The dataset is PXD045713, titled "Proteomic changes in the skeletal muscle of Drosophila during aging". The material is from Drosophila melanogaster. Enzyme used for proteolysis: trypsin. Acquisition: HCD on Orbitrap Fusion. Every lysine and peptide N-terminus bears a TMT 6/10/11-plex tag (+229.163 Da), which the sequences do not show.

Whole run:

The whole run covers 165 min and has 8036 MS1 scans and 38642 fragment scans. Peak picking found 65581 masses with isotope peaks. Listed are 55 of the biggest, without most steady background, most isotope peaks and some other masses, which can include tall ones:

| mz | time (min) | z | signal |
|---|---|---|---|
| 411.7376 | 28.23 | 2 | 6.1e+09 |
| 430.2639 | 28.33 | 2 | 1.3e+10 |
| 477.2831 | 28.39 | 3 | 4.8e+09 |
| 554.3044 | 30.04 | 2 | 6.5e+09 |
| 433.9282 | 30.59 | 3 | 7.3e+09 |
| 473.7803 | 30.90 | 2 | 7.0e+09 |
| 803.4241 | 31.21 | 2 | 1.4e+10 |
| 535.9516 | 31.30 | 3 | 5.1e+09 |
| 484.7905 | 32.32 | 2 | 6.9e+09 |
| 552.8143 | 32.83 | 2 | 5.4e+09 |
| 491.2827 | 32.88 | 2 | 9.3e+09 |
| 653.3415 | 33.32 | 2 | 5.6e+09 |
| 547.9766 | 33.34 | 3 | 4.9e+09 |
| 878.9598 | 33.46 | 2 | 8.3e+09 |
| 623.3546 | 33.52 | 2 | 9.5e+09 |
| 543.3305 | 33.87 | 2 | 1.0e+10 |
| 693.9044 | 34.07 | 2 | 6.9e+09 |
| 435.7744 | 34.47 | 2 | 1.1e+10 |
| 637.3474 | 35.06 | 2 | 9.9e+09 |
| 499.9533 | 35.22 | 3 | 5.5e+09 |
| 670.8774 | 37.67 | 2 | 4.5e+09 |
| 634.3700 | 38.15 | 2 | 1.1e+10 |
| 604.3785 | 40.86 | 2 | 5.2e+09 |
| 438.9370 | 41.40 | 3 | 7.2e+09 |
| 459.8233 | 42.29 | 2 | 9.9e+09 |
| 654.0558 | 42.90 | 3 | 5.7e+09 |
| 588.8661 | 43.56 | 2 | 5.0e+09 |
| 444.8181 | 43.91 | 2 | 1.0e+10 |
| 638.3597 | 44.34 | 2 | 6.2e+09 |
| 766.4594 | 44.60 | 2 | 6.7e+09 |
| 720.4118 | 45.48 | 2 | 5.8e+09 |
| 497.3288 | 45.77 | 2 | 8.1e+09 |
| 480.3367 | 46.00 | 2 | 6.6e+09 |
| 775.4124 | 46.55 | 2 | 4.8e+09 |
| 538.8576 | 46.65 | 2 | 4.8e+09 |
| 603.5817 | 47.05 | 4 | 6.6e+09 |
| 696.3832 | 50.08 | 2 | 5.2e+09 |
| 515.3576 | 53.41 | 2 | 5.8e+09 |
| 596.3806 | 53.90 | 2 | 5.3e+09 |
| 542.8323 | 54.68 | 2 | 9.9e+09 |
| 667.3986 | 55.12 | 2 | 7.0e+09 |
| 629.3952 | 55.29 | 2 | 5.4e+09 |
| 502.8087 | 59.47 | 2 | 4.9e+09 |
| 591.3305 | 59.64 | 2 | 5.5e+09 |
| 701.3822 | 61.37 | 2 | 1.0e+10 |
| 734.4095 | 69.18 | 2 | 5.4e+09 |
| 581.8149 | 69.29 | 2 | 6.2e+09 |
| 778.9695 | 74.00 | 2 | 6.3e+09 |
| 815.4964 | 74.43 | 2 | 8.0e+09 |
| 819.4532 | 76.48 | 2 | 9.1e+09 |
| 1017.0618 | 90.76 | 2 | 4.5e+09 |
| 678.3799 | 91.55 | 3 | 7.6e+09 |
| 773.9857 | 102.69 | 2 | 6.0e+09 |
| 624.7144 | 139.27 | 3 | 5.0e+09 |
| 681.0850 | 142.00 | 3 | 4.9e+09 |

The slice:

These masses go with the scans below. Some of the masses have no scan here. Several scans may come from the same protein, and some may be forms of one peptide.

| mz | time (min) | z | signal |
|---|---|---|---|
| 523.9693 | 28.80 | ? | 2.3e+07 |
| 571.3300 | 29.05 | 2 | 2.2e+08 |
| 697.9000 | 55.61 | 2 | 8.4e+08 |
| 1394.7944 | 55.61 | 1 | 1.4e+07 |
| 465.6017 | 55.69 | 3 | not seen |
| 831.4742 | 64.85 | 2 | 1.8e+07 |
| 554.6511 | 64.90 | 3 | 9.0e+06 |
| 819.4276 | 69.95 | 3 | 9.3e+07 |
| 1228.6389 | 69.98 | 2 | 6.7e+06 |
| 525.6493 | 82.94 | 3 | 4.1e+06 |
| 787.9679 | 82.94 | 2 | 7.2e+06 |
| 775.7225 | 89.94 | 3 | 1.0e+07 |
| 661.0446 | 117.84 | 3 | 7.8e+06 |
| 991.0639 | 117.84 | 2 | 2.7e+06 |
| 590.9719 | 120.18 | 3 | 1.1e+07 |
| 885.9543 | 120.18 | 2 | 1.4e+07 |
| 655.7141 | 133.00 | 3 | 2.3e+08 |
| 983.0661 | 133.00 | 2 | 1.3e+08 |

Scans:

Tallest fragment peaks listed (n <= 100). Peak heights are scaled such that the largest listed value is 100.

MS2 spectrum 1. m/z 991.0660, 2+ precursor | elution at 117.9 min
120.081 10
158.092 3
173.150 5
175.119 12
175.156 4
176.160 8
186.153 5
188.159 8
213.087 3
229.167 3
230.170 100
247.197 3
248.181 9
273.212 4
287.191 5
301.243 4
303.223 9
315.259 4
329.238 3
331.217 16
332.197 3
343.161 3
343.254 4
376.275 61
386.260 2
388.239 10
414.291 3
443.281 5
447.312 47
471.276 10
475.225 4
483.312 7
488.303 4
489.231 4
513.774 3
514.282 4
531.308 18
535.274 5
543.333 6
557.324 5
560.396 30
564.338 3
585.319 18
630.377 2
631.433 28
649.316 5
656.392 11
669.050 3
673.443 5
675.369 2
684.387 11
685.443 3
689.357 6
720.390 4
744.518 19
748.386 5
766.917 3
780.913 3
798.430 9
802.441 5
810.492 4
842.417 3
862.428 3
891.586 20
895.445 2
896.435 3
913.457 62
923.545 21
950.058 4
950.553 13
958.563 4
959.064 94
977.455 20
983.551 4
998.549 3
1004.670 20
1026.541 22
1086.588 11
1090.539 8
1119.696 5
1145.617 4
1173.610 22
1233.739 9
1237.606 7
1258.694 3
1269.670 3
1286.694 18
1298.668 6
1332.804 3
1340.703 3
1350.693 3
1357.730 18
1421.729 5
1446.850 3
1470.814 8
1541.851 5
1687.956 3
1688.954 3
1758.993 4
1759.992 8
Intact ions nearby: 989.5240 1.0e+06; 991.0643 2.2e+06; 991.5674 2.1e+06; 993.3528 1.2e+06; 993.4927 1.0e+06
Peak identities:
y1+: 376.275
y2+: 447.312
y3+: 560.396
y4+: 631.433
y5+: 744.518
y6+: 891.586
y7+: 1004.670
y8+: 1119.696
y9+: 1233.739
y10+: 1332.804
y11+: 1446.850
b1+: 331.217
b2+: 388.239
b3+: 535.274
b4+: 649.316
b5+: 748.386
b6+: 862.428
b7+: 977.455
b8+: 1090.539
b9+: 1237.606
b10+: 1350.693
b11+: 1421.729
b3-CH4SO+: 471.276
b4-CH4SO+: 585.319
b5-CH4SO+: 684.387
b6-CH4SO+: 798.430
b7-CH4SO+: 913.457
b8-CH4SO+: 1026.541
b9-CH4SO+: 1173.610
b10-CH4SO+: 1286.694
b11-CH4SO+: 1357.730
b12-CH4SO+: 1470.814
b13-CH4SO+: 1541.851
a1+: 303.223
a5+: 720.390
precursor-CH4SO++: 959.064
int FLA: 332.197
int NDI: 343.161
imm(F): 120.081
cleaved tag: 230.170
Ranking: {"TGM[Oxidation]NVNDIFLAIAK": "secure"}
Source protein: Ras-related protein Rab5 (Rab5, Q9V3I2)

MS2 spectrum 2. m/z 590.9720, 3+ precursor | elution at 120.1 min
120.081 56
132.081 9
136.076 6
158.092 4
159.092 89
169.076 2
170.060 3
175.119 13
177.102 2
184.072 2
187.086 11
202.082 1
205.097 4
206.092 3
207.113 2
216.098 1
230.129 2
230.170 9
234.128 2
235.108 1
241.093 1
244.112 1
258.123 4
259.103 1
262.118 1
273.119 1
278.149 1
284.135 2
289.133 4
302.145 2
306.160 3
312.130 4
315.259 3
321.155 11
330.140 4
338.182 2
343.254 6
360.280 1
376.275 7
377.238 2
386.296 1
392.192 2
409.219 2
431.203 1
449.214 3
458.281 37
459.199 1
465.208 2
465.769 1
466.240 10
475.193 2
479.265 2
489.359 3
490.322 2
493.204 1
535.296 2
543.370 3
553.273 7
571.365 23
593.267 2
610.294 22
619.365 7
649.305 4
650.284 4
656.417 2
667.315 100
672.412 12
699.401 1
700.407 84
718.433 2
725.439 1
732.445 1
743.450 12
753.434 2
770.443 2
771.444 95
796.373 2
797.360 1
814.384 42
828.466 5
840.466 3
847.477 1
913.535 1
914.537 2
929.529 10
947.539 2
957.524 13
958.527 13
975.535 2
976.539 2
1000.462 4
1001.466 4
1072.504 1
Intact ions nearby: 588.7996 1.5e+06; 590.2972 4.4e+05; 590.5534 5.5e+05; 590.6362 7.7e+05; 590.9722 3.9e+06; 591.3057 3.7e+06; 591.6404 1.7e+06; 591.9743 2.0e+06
Peak identities:
y1+: 175.119
y2+: 338.182
y3+: 409.219
y4+: 466.240
y5+: 553.273
y6+: 610.294
y7+: 667.315
y8+: 814.384
y9+: 1000.462
b1+: 343.254
b2+: 458.281
b3+: 571.365
b4+: 700.407
b5+: 771.444
b6+: 957.524
y1-NH3+: 158.092
y2-NH3+: 321.155
y3-NH3+: 392.192
y4-NH3+: 449.214
y6-NH3+: 593.267
y7-H2O+: 649.305
y7-NH3+: 650.284
y8-H2O+: 796.373
y8-NH3+: 797.360
b5-H2O+: 753.434
a1+: 315.259
a3+: 543.370
a4+: 672.412
a5+: 743.450
a6+: 929.529
int FG-CO: 177.102
int GGS-H2O: 184.072
int GGS: 202.082
int FG: 205.097
int AY-CO: 207.113
int SGA: 216.098
int AW-CO: 230.129
int AY: 235.108
int AW: 258.123
int GGSG: 259.103
int FGG: 262.118
int GSGA: 273.119
imm(F): 120.081
imm(Y): 136.076
imm(W): 159.092
cleaved tag: 230.170
b6+ 13C: 958.527
y9+ 13C: 1001.466
Ranking: {"LDLEAWFGGSGAYR": "secure"}
Source protein: serine--tRNA ligase (SerRS, Q9VQL1)

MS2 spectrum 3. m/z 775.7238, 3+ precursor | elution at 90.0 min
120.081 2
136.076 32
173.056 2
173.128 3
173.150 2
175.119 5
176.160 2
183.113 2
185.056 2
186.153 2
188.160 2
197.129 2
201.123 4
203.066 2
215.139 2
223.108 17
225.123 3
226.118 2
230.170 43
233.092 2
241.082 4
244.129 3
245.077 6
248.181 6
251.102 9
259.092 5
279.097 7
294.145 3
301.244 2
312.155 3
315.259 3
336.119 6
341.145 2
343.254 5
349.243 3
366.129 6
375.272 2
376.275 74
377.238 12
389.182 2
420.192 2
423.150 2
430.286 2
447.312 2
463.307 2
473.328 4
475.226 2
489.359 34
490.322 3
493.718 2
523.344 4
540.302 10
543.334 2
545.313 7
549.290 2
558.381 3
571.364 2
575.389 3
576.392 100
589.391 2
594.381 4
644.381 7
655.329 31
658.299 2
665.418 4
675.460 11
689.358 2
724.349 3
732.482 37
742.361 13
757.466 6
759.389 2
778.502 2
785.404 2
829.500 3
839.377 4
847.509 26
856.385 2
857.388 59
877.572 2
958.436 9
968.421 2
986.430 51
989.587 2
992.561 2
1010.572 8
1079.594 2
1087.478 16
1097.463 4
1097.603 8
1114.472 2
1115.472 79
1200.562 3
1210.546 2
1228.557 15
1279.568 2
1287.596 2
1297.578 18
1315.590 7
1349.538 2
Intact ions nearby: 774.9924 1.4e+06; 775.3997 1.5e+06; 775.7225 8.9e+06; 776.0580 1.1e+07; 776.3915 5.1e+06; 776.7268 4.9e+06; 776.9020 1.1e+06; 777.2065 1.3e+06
Peak identities:
y1+: 376.275
y2+: 489.359
y3+: 576.392
y4+: 675.460
y5+: 732.482
y6+: 847.509
y7+: 1010.572
y8+: 1097.603
b1+: 377.238
b2+: 540.302
b3+: 655.329
b4+: 742.361
b5+: 857.388
b6+: 986.430
b7+: 1115.472
b8+: 1228.557
b9+: 1315.590
y3-H2O+: 558.381
y6-H2O+: 829.500
y7-H2O+: 992.561
y8-H2O+: 1079.594
b4-H2O+: 724.349
b5-H2O+: 839.377
b6-H2O+: 968.421
b7-H2O+: 1097.463
b8-H2O+: 1210.546
b9-H2O+: 1297.578
a1+: 349.243
a6+: 958.436
a7+: 1087.478
a8+: 1200.562
a9+: 1287.596
int DG: 173.056
int LS-CO: 173.128
int LS-H2O: 183.113
int DS-H2O: 185.056
int LS: 201.123
int DS: 203.066
int SY-CO: 223.108
int GVS-H2O: 226.118
int SY-H2O: 233.092
int EE-H2O: 241.082
int GVS: 244.129
int DE: 245.077
int SY: 251.102
int EE: 259.092
int YD: 279.097
int YDG: 336.119
int YDS: 366.129
int SYDG: 423.150
imm(F): 120.081
imm(Y): 136.076
cleaved tag: 230.170
Ranking: {"FYDSDEELSYDGVSLK": "secure"}
Source protein: Hillarin (Hil, Q0E908)

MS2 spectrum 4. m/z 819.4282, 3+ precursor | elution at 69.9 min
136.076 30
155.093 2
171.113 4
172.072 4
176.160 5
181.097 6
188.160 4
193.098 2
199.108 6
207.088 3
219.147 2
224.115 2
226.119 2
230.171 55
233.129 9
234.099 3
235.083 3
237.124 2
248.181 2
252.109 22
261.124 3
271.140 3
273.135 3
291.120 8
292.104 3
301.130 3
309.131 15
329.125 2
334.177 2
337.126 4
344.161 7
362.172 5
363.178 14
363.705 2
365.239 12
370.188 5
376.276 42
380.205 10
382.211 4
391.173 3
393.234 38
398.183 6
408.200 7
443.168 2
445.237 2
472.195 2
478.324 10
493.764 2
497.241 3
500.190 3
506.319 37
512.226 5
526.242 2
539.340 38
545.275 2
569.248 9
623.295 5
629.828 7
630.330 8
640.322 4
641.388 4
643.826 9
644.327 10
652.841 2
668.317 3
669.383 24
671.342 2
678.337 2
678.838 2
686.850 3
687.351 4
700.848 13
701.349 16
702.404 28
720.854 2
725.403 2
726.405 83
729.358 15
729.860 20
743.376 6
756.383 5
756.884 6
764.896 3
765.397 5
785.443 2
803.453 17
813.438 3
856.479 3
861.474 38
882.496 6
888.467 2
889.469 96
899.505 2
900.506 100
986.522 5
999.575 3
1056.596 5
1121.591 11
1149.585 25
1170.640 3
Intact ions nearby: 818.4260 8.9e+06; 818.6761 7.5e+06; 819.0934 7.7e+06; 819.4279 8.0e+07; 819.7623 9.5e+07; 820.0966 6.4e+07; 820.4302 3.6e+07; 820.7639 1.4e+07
Peak identities:
y1+: 376.276
y2+: 539.340
y3+: 702.404
y4+: 803.453
y5+: 900.506
y6+: 999.575
y7+: 1056.596
y8+: 1170.640
b1+: 393.234
b2+: 506.319
b3+: 669.383
b4+: 726.405
b5+: 889.469
b6+: 986.522
b7+: 1149.585
b8++: 643.826
b9++: 700.848
b10++: 729.358
y4-H2O+: 785.443
y5-H2O+: 882.496
a1+: 365.239
a2+: 478.324
a3+: 641.388
a5+: 861.474
a7+: 1121.591
int PT-CO: 171.113
int NG: 172.072
int PT-H2O: 181.097
int PT: 199.108
int HN-CO: 224.115
int YP-CO: 233.129
int HN: 252.109
int YP: 261.124
int NGV: 271.140
int YH-CO: 273.135
int YH: 301.130
int HNG: 309.131
int IYG: 334.177
int PTY-H2O: 344.161
int PTY: 362.172
int PYH: 398.183
int HNGV: 408.200
int YHNG: 472.195
int IYGY: 497.241
int PYHN: 512.226
int PYHNG: 569.248
int PYHNGV: 668.317
imm(Y): 136.076
cleaved tag: 230.171
b8++ 13C: 644.327
b9++ 13C: 701.349
b10++ 13C: 729.860
Ranking: {"YIYGYPYHNGVPTYYK": "secure"}
Source protein: GH21617p (Q0IH02)

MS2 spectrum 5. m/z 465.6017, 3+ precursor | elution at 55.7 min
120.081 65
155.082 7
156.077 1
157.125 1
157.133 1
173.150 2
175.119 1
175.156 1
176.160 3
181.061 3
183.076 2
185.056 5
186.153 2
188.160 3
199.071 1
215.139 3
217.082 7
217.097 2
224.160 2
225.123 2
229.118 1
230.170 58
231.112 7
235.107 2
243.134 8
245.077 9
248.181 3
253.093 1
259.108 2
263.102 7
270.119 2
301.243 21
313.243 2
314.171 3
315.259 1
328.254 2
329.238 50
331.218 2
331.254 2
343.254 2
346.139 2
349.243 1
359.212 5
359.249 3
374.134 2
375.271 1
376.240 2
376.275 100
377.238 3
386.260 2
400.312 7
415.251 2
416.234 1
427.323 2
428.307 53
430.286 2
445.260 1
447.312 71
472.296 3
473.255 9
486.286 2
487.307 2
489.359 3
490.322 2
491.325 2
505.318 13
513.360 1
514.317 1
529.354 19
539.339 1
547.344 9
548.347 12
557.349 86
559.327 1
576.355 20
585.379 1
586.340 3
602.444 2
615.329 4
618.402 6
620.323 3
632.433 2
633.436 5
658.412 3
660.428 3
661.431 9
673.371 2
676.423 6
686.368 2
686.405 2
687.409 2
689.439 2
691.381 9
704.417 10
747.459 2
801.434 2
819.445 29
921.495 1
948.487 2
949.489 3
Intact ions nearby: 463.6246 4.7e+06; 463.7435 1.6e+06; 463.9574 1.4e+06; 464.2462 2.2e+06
Peak identities:
y1+: 376.275
y2+: 447.312
y2++: 224.160
y3+: 576.355
y4+: 691.381
b1+: 329.238
b2+: 428.307
b3+: 557.349
b4+: 704.417
b5+: 819.445
b6+: 948.487
y1-NH3+: 359.249
y2-NH3+: 430.286
y3-NH3+: 559.327
y4-H2O+: 673.371
y6-H2O+: 949.489
b3-H2O+: 539.339
b4-H2O+: 686.405
b5-H2O+: 801.434
a1+: 301.243
a2+: 400.312
a3+: 529.354
a4+: 676.423
int DE-CO: 217.082
int VE: 229.118
int FD-CO: 235.107
int DE: 245.077
int FD: 263.102
imm(F): 120.081
cleaved tag: 230.170
Ranking: {"VVEFDEAK": "secure"}
Source protein: Ras-related protein Rab5 (Rab5, Q9V3I2)

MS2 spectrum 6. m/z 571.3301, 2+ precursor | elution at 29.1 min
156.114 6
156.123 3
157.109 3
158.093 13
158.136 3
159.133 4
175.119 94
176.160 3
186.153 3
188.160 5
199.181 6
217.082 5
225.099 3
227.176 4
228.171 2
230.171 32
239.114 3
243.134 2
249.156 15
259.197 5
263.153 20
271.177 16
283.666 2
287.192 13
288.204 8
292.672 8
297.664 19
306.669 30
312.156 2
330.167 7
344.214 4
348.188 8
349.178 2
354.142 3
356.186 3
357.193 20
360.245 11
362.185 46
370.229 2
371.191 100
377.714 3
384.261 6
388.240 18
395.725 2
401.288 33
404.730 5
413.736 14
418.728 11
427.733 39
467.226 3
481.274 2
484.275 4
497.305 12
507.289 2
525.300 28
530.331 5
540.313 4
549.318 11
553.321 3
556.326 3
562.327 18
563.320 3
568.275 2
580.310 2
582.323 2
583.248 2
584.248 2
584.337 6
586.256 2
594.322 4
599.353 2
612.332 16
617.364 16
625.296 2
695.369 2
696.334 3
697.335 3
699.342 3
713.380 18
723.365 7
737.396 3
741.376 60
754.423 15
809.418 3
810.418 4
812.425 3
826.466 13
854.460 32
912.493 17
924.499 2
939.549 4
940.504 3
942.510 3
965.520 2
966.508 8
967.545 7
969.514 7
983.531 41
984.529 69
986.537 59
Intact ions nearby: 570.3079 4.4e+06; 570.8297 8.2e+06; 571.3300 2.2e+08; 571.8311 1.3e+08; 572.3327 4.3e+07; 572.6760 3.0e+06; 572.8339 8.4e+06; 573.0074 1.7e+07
Peak identities:
y1+: 175.119
y2+: 288.204
y3+: 401.288
y4+: 530.331
y5+: 617.364
y6+: 754.423
y6++: 377.714
b1+: 287.192
b2+: 388.240
b3+: 525.300
b4+: 612.332
b4++: 306.669
b5+: 741.376
b5++: 371.191
b6+: 854.460
b6++: 427.733
b7+: 967.545
b7++: 484.275
y1-H2O+: 157.109
y1-NH3+: 158.093
y2-NH3+: 271.177
y3-NH3+: 384.261
y5-H2O+: 599.353
y6-NH3+: 737.396
b2-H2O+: 370.229
b3-H2O+: 507.289
b4-H2O+: 594.322
b4-H2O++: 297.664
b5-H2O+: 723.365
b5-H2O++: 362.185
b6-H2O++: 418.728
a1+: 259.197
a2+: 360.245
a3+: 497.305
a4+: 584.337
a5+: 713.380
a6+: 826.466
a7+: 939.549
precursor-H2O++: 562.327
int LL-CO: 199.181
int SE: 217.082
int HS: 225.099
int LL: 227.176
int TH: 239.114
int EL: 243.134
int SEL-H2O: 312.156
int SEL: 330.167
int HSE: 354.142
int HSEL: 467.226
cleaved tag: 230.171
Ranking: {"GTHSELLR": "secure"}
Source protein: Iron-sulfur clusters transporter ABCB7, mitochondrial (ABCB7, Q9W0C5)

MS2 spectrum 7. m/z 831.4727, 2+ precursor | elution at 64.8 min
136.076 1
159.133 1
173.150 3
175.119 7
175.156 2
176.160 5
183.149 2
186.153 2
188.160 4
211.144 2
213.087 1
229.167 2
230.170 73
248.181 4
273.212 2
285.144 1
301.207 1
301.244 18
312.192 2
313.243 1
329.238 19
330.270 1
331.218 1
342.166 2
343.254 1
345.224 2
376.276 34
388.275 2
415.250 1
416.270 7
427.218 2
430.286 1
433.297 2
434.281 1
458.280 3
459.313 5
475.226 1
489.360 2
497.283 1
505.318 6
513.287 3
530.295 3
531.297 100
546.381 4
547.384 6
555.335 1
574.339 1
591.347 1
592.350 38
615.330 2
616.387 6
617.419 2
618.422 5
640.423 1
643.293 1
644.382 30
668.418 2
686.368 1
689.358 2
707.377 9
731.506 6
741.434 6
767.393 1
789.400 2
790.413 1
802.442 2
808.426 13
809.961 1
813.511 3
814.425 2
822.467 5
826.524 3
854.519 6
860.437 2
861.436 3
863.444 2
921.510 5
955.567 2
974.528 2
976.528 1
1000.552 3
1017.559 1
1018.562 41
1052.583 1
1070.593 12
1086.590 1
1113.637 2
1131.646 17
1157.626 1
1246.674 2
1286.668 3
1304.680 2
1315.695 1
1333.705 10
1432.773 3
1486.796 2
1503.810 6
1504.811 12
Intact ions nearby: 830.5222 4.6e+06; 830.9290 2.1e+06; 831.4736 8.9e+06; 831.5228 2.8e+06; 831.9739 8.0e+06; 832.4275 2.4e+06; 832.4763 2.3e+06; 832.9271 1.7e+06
Peak identities:
y1+: 376.276
y2+: 505.318
y3+: 592.350
y4+: 707.377
y5+: 808.426
y6+: 921.510
y7+: 1018.562
y8+: 1131.646
y9+: 1246.674
y10+: 1333.705
b1+: 329.238
b2+: 416.270
b3+: 531.297
b4+: 644.382
b5+: 741.434
b6+: 854.519
b7+: 955.567
b8+: 1070.593
b9+: 1157.626
b10+: 1286.668
y3-H2O+: 574.339
y5-H2O+: 790.413
y7-H2O+: 1000.552
y8-H2O+: 1113.637
y9-NH3++: 615.330
y10-H2O+: 1315.695
b3-H2O+: 513.287
b8-H2O+: 1052.583
a1+: 301.244
a2+: 388.275
a4+: 616.387
a6+: 826.524
precursor-H2O++: 822.467
int LP-CO: 183.149
int LP: 211.144
int PLT: 312.192
int PLTD: 427.218
int PLTDSE: 643.293
cleaved tag: 230.170
Ranking: {"VSDLPLTDSEK": "secure"}
Source protein: Protein-lysine N-trimethyltransferase SMYD5 (Smyd5, Q9VDD0)

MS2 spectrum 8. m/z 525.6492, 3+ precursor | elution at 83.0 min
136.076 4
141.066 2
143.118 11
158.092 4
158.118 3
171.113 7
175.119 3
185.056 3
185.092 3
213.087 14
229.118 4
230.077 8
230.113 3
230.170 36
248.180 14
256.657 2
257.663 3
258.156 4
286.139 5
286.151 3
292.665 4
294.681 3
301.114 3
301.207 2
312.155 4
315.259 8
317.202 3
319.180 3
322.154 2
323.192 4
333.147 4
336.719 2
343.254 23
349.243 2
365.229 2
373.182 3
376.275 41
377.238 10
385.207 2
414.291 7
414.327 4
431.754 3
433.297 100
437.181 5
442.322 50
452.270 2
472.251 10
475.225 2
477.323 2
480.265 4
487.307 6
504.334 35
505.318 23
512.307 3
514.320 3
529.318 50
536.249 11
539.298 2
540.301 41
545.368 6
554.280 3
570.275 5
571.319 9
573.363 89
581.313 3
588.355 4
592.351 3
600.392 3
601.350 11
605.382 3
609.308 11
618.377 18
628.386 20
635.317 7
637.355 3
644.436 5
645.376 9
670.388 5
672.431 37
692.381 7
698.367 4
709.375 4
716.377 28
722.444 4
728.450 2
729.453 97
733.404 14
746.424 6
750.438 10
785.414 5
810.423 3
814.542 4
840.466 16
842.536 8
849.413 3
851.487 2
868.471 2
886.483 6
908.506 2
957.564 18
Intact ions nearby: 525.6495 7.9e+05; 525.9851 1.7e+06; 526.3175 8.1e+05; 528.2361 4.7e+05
Peak identities:
y1+: 376.275
y2+: 433.297
y3+: 504.334
y4+: 618.377
y5+: 733.404
b1+: 343.254
b2+: 442.322
b3+: 573.363
b4+: 672.431
b5+: 729.453
b6+: 842.536
b7+: 957.564
y3-NH3+: 487.307
y4-NH3+: 601.350
y5-NH3+: 716.377
y7-NH3+: 886.483
a1+: 315.259
a2+: 414.327
a3+: 545.368
a4+: 644.436
a6+: 814.542
int GL-CO: 143.118
int GL: 171.113
int LD: 229.118
int DN: 230.077
int GLD: 286.139
int DNA: 301.114
int VGLD: 385.207
cleaved tag: 230.170
Ranking: {"LVMVGLDNAGK": "secure"}
Source protein: ADP-ribosylation factor-like 5 (Arl5, Q9VSG8)

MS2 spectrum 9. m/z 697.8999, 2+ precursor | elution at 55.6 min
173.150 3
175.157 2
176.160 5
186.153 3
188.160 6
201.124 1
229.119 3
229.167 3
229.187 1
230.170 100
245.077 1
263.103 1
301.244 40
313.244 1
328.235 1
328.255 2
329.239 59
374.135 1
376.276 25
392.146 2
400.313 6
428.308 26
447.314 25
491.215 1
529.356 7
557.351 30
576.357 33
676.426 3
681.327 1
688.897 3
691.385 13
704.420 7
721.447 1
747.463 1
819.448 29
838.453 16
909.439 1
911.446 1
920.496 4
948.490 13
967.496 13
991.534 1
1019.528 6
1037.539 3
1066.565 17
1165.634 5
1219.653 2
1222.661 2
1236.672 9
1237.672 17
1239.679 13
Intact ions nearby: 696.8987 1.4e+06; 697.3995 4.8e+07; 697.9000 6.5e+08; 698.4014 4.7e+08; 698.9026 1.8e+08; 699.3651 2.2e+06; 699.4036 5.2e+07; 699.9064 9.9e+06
Same neutral mass as scan 5, in a different charge state and at about the same time. Recurring here: that scan's b3+, b4+, b5+, b6+, y1+, y2+, y3+ and y4+.
Peak identities:
y1+: 376.276
y2+: 447.314
y3+: 576.357
y4+: 691.385
y5+: 838.453
y6+: 967.496
y7+: 1066.565
b1+: 329.239
b2+: 428.308
b3+: 557.351
b4+: 704.420
b5+: 819.448
b6+: 948.490
b7+: 1019.528
a1+: 301.244
a2+: 400.313
a3+: 529.356
a4+: 676.426
a6+: 920.496
a7+: 991.534
precursor-H2O++: 688.897
int VE-CO: 201.124
int VE: 229.119
int DE: 245.077
int FD: 263.103
int EFD-H2O: 374.135
int EFD: 392.146
int VEFD: 491.215
cleaved tag: 230.170
Ranking: {"VVEFDEAK": "secure"}
Source protein: Ras-related protein Rab5 (Rab5, Q9V3I2)

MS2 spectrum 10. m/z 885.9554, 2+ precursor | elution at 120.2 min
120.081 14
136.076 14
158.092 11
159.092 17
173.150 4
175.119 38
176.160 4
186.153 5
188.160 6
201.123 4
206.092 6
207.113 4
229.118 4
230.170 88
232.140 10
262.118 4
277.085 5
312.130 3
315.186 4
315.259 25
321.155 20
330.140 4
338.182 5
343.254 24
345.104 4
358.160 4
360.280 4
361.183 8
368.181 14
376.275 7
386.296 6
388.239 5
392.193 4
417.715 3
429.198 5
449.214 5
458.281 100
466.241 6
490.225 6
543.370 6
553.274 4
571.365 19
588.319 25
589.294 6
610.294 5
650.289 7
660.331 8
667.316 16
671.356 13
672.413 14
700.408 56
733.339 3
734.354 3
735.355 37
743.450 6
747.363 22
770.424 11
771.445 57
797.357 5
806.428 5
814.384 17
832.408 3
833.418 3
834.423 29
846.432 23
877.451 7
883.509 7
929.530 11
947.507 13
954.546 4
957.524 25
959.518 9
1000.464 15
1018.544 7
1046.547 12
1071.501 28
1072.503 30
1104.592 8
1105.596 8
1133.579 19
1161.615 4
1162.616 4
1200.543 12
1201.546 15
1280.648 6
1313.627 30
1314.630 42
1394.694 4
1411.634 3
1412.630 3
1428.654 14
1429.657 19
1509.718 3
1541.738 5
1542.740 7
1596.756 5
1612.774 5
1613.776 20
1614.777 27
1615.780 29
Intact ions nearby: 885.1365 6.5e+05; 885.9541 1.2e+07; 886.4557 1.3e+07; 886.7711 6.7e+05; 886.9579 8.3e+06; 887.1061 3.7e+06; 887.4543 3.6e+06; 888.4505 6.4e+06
The same neutral mass as scan 2, at another charge and at about the same time. Recurring here: that scan's y1+, y2+, y4+, y5+, y6+, y7+, y8+ and y9+.
Peak identities:
y1+: 175.119
y2+: 338.182
y4+: 466.241
y5+: 553.274
y6+: 610.294
y7+: 667.316
y8+: 814.384
y9+: 1000.464
y10+: 1071.501
y11+: 1200.543
y12+: 1313.627
y13+: 1428.654
b1+: 343.254
b2+: 458.281
b3+: 571.365
b4+: 700.408
b5+: 771.445
b6+: 957.524
b7+: 1104.592
b8+: 1161.615
y1-NH3+: 158.092
y2-NH3+: 321.155
y3-NH3+: 392.193
y4-NH3+: 449.214
y7-NH3+: 650.289
y8-NH3+: 797.357
y13-NH3+: 1411.634
a1+: 315.259
a3+: 543.370
a4+: 672.413
a5+: 743.450
a6+: 929.530
int DL-CO: 201.123
int DL: 229.118
int FGG: 262.118
int DLE: 358.160
int DLEA: 429.198
imm(F): 120.081
imm(Y): 136.076
imm(W): 159.092
cleaved tag: 230.170
y10+ 13C: 1072.503
b7+ 13C: 1105.596
b8+ 13C: 1162.616
y11+ 13C: 1201.546
y12+ 13C: 1314.630
y13-NH3+ 13C: 1412.630
y13+ 13C: 1429.657
Ranking: {"LDLEAWFGGSGAYR": "secure"}
Source protein: serine--tRNA ligase (SerRS, Q9VQL1)

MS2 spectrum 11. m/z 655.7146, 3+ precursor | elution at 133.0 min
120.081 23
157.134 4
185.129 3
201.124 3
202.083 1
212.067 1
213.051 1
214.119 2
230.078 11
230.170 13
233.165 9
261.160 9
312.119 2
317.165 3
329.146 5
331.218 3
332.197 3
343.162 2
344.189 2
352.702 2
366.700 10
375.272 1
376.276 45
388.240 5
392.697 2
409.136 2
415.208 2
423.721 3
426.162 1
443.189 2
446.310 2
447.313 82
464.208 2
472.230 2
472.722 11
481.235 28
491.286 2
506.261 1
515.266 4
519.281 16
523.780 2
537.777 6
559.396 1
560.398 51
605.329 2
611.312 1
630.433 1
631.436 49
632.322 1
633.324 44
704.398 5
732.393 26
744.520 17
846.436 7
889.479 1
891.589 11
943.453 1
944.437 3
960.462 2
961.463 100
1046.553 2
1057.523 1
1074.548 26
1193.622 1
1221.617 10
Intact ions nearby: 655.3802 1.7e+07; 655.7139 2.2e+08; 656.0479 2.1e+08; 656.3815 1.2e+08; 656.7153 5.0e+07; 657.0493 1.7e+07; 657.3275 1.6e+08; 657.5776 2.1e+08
Compared with scan 1, this peptide measures about 16.00 Da lighter. The peaks in common include that scan's b1+, b2+, y1+, y2+, y3+, y4+, y5+ and y6+. Shifted by that mass: that scan's b3+ to 519.281, b4+ to 633.324, b5+ to 732.393, b6+ to 846.436, b7+ to 961.463.
Peak identities:
y1+: 376.276
y2+: 447.313
y3+: 560.398
y4+: 631.436
y5+: 744.520
y6+: 891.589
b1+: 331.218
b2+: 388.240
b3+: 519.281
b4+: 633.324
b5+: 732.393
b6+: 846.436
b7+: 961.463
b8+: 1074.548
b9+: 1221.617
b7-H2O+: 943.453
b7-NH3+: 944.437
b8-NH3+: 1057.523
a3+: 491.286
a4+: 605.329
a5+: 704.398
a8+: 1046.553
a9+: 1193.622
int LA-CO: 157.134
int LA: 185.129
int ND-CO: 202.083
int NV: 214.119
int ND: 230.078
int IF-CO: 233.165
int IF: 261.160
int VND: 329.146
int FLA: 332.197
int NDI: 343.162
int NVND: 443.189
imm(F): 120.081
cleaved tag: 230.170
Ranking: {"TGMNVNDIFLAIAK": "secure"}
Source protein: Ras-related protein Rab5 (Rab5, Q9V3I2)

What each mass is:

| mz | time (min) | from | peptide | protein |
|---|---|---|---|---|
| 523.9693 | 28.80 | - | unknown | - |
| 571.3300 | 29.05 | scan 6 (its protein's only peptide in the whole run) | GTHSELLR | ABCB7 (rests on one peptide) |
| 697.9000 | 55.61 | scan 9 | VVEFDEAK | Rab5 |
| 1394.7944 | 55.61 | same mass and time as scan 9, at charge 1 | VVEFDEAK | Rab5 |
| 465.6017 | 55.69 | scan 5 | VVEFDEAK | Rab5 |
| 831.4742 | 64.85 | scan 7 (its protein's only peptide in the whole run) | VSDLPLTDSEK | Smyd5 (rests on one peptide) |
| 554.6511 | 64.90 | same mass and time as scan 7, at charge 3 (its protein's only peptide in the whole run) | VSDLPLTDSEK | Smyd5 (rests on one peptide) |
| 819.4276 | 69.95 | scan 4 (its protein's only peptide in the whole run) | YIYGYPYHNGVPTYYK | GH21617p (Q0IH02) (rests on one peptide) |
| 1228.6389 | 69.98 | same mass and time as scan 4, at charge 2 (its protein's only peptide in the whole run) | YIYGYPYHNGVPTYYK | GH21617p (Q0IH02) (rests on one peptide) |
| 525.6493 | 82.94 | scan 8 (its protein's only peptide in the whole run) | LVMVGLDNAGK | Arl5 (rests on one peptide) |
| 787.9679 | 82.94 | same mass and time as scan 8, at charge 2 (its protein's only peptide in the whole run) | LVMVGLDNAGK | Arl5 (rests on one peptide) |
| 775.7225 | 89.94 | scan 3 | FYDSDEELSYDGVSLK | Hil |
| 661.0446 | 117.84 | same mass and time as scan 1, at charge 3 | TGM[Oxidation]NVNDIFLAIAK | Rab5 |
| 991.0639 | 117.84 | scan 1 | TGM[Oxidation]NVNDIFLAIAK | Rab5 |
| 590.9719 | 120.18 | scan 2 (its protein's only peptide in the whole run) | LDLEAWFGGSGAYR | SerRS (rests on one peptide) |
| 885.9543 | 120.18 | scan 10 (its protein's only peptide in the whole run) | LDLEAWFGGSGAYR | SerRS (rests on one peptide) |
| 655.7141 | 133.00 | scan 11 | TGMNVNDIFLAIAK | Rab5 |
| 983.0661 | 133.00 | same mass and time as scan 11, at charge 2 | TGMNVNDIFLAIAK | Rab5 |

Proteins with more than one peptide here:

- Scans 1, 5, 9 and 11: 2 peptides of Ras-related protein Rab5 (Rab5, Q9V3I2). These scans cover residues 151-158 and 175-188 of its 219 residues.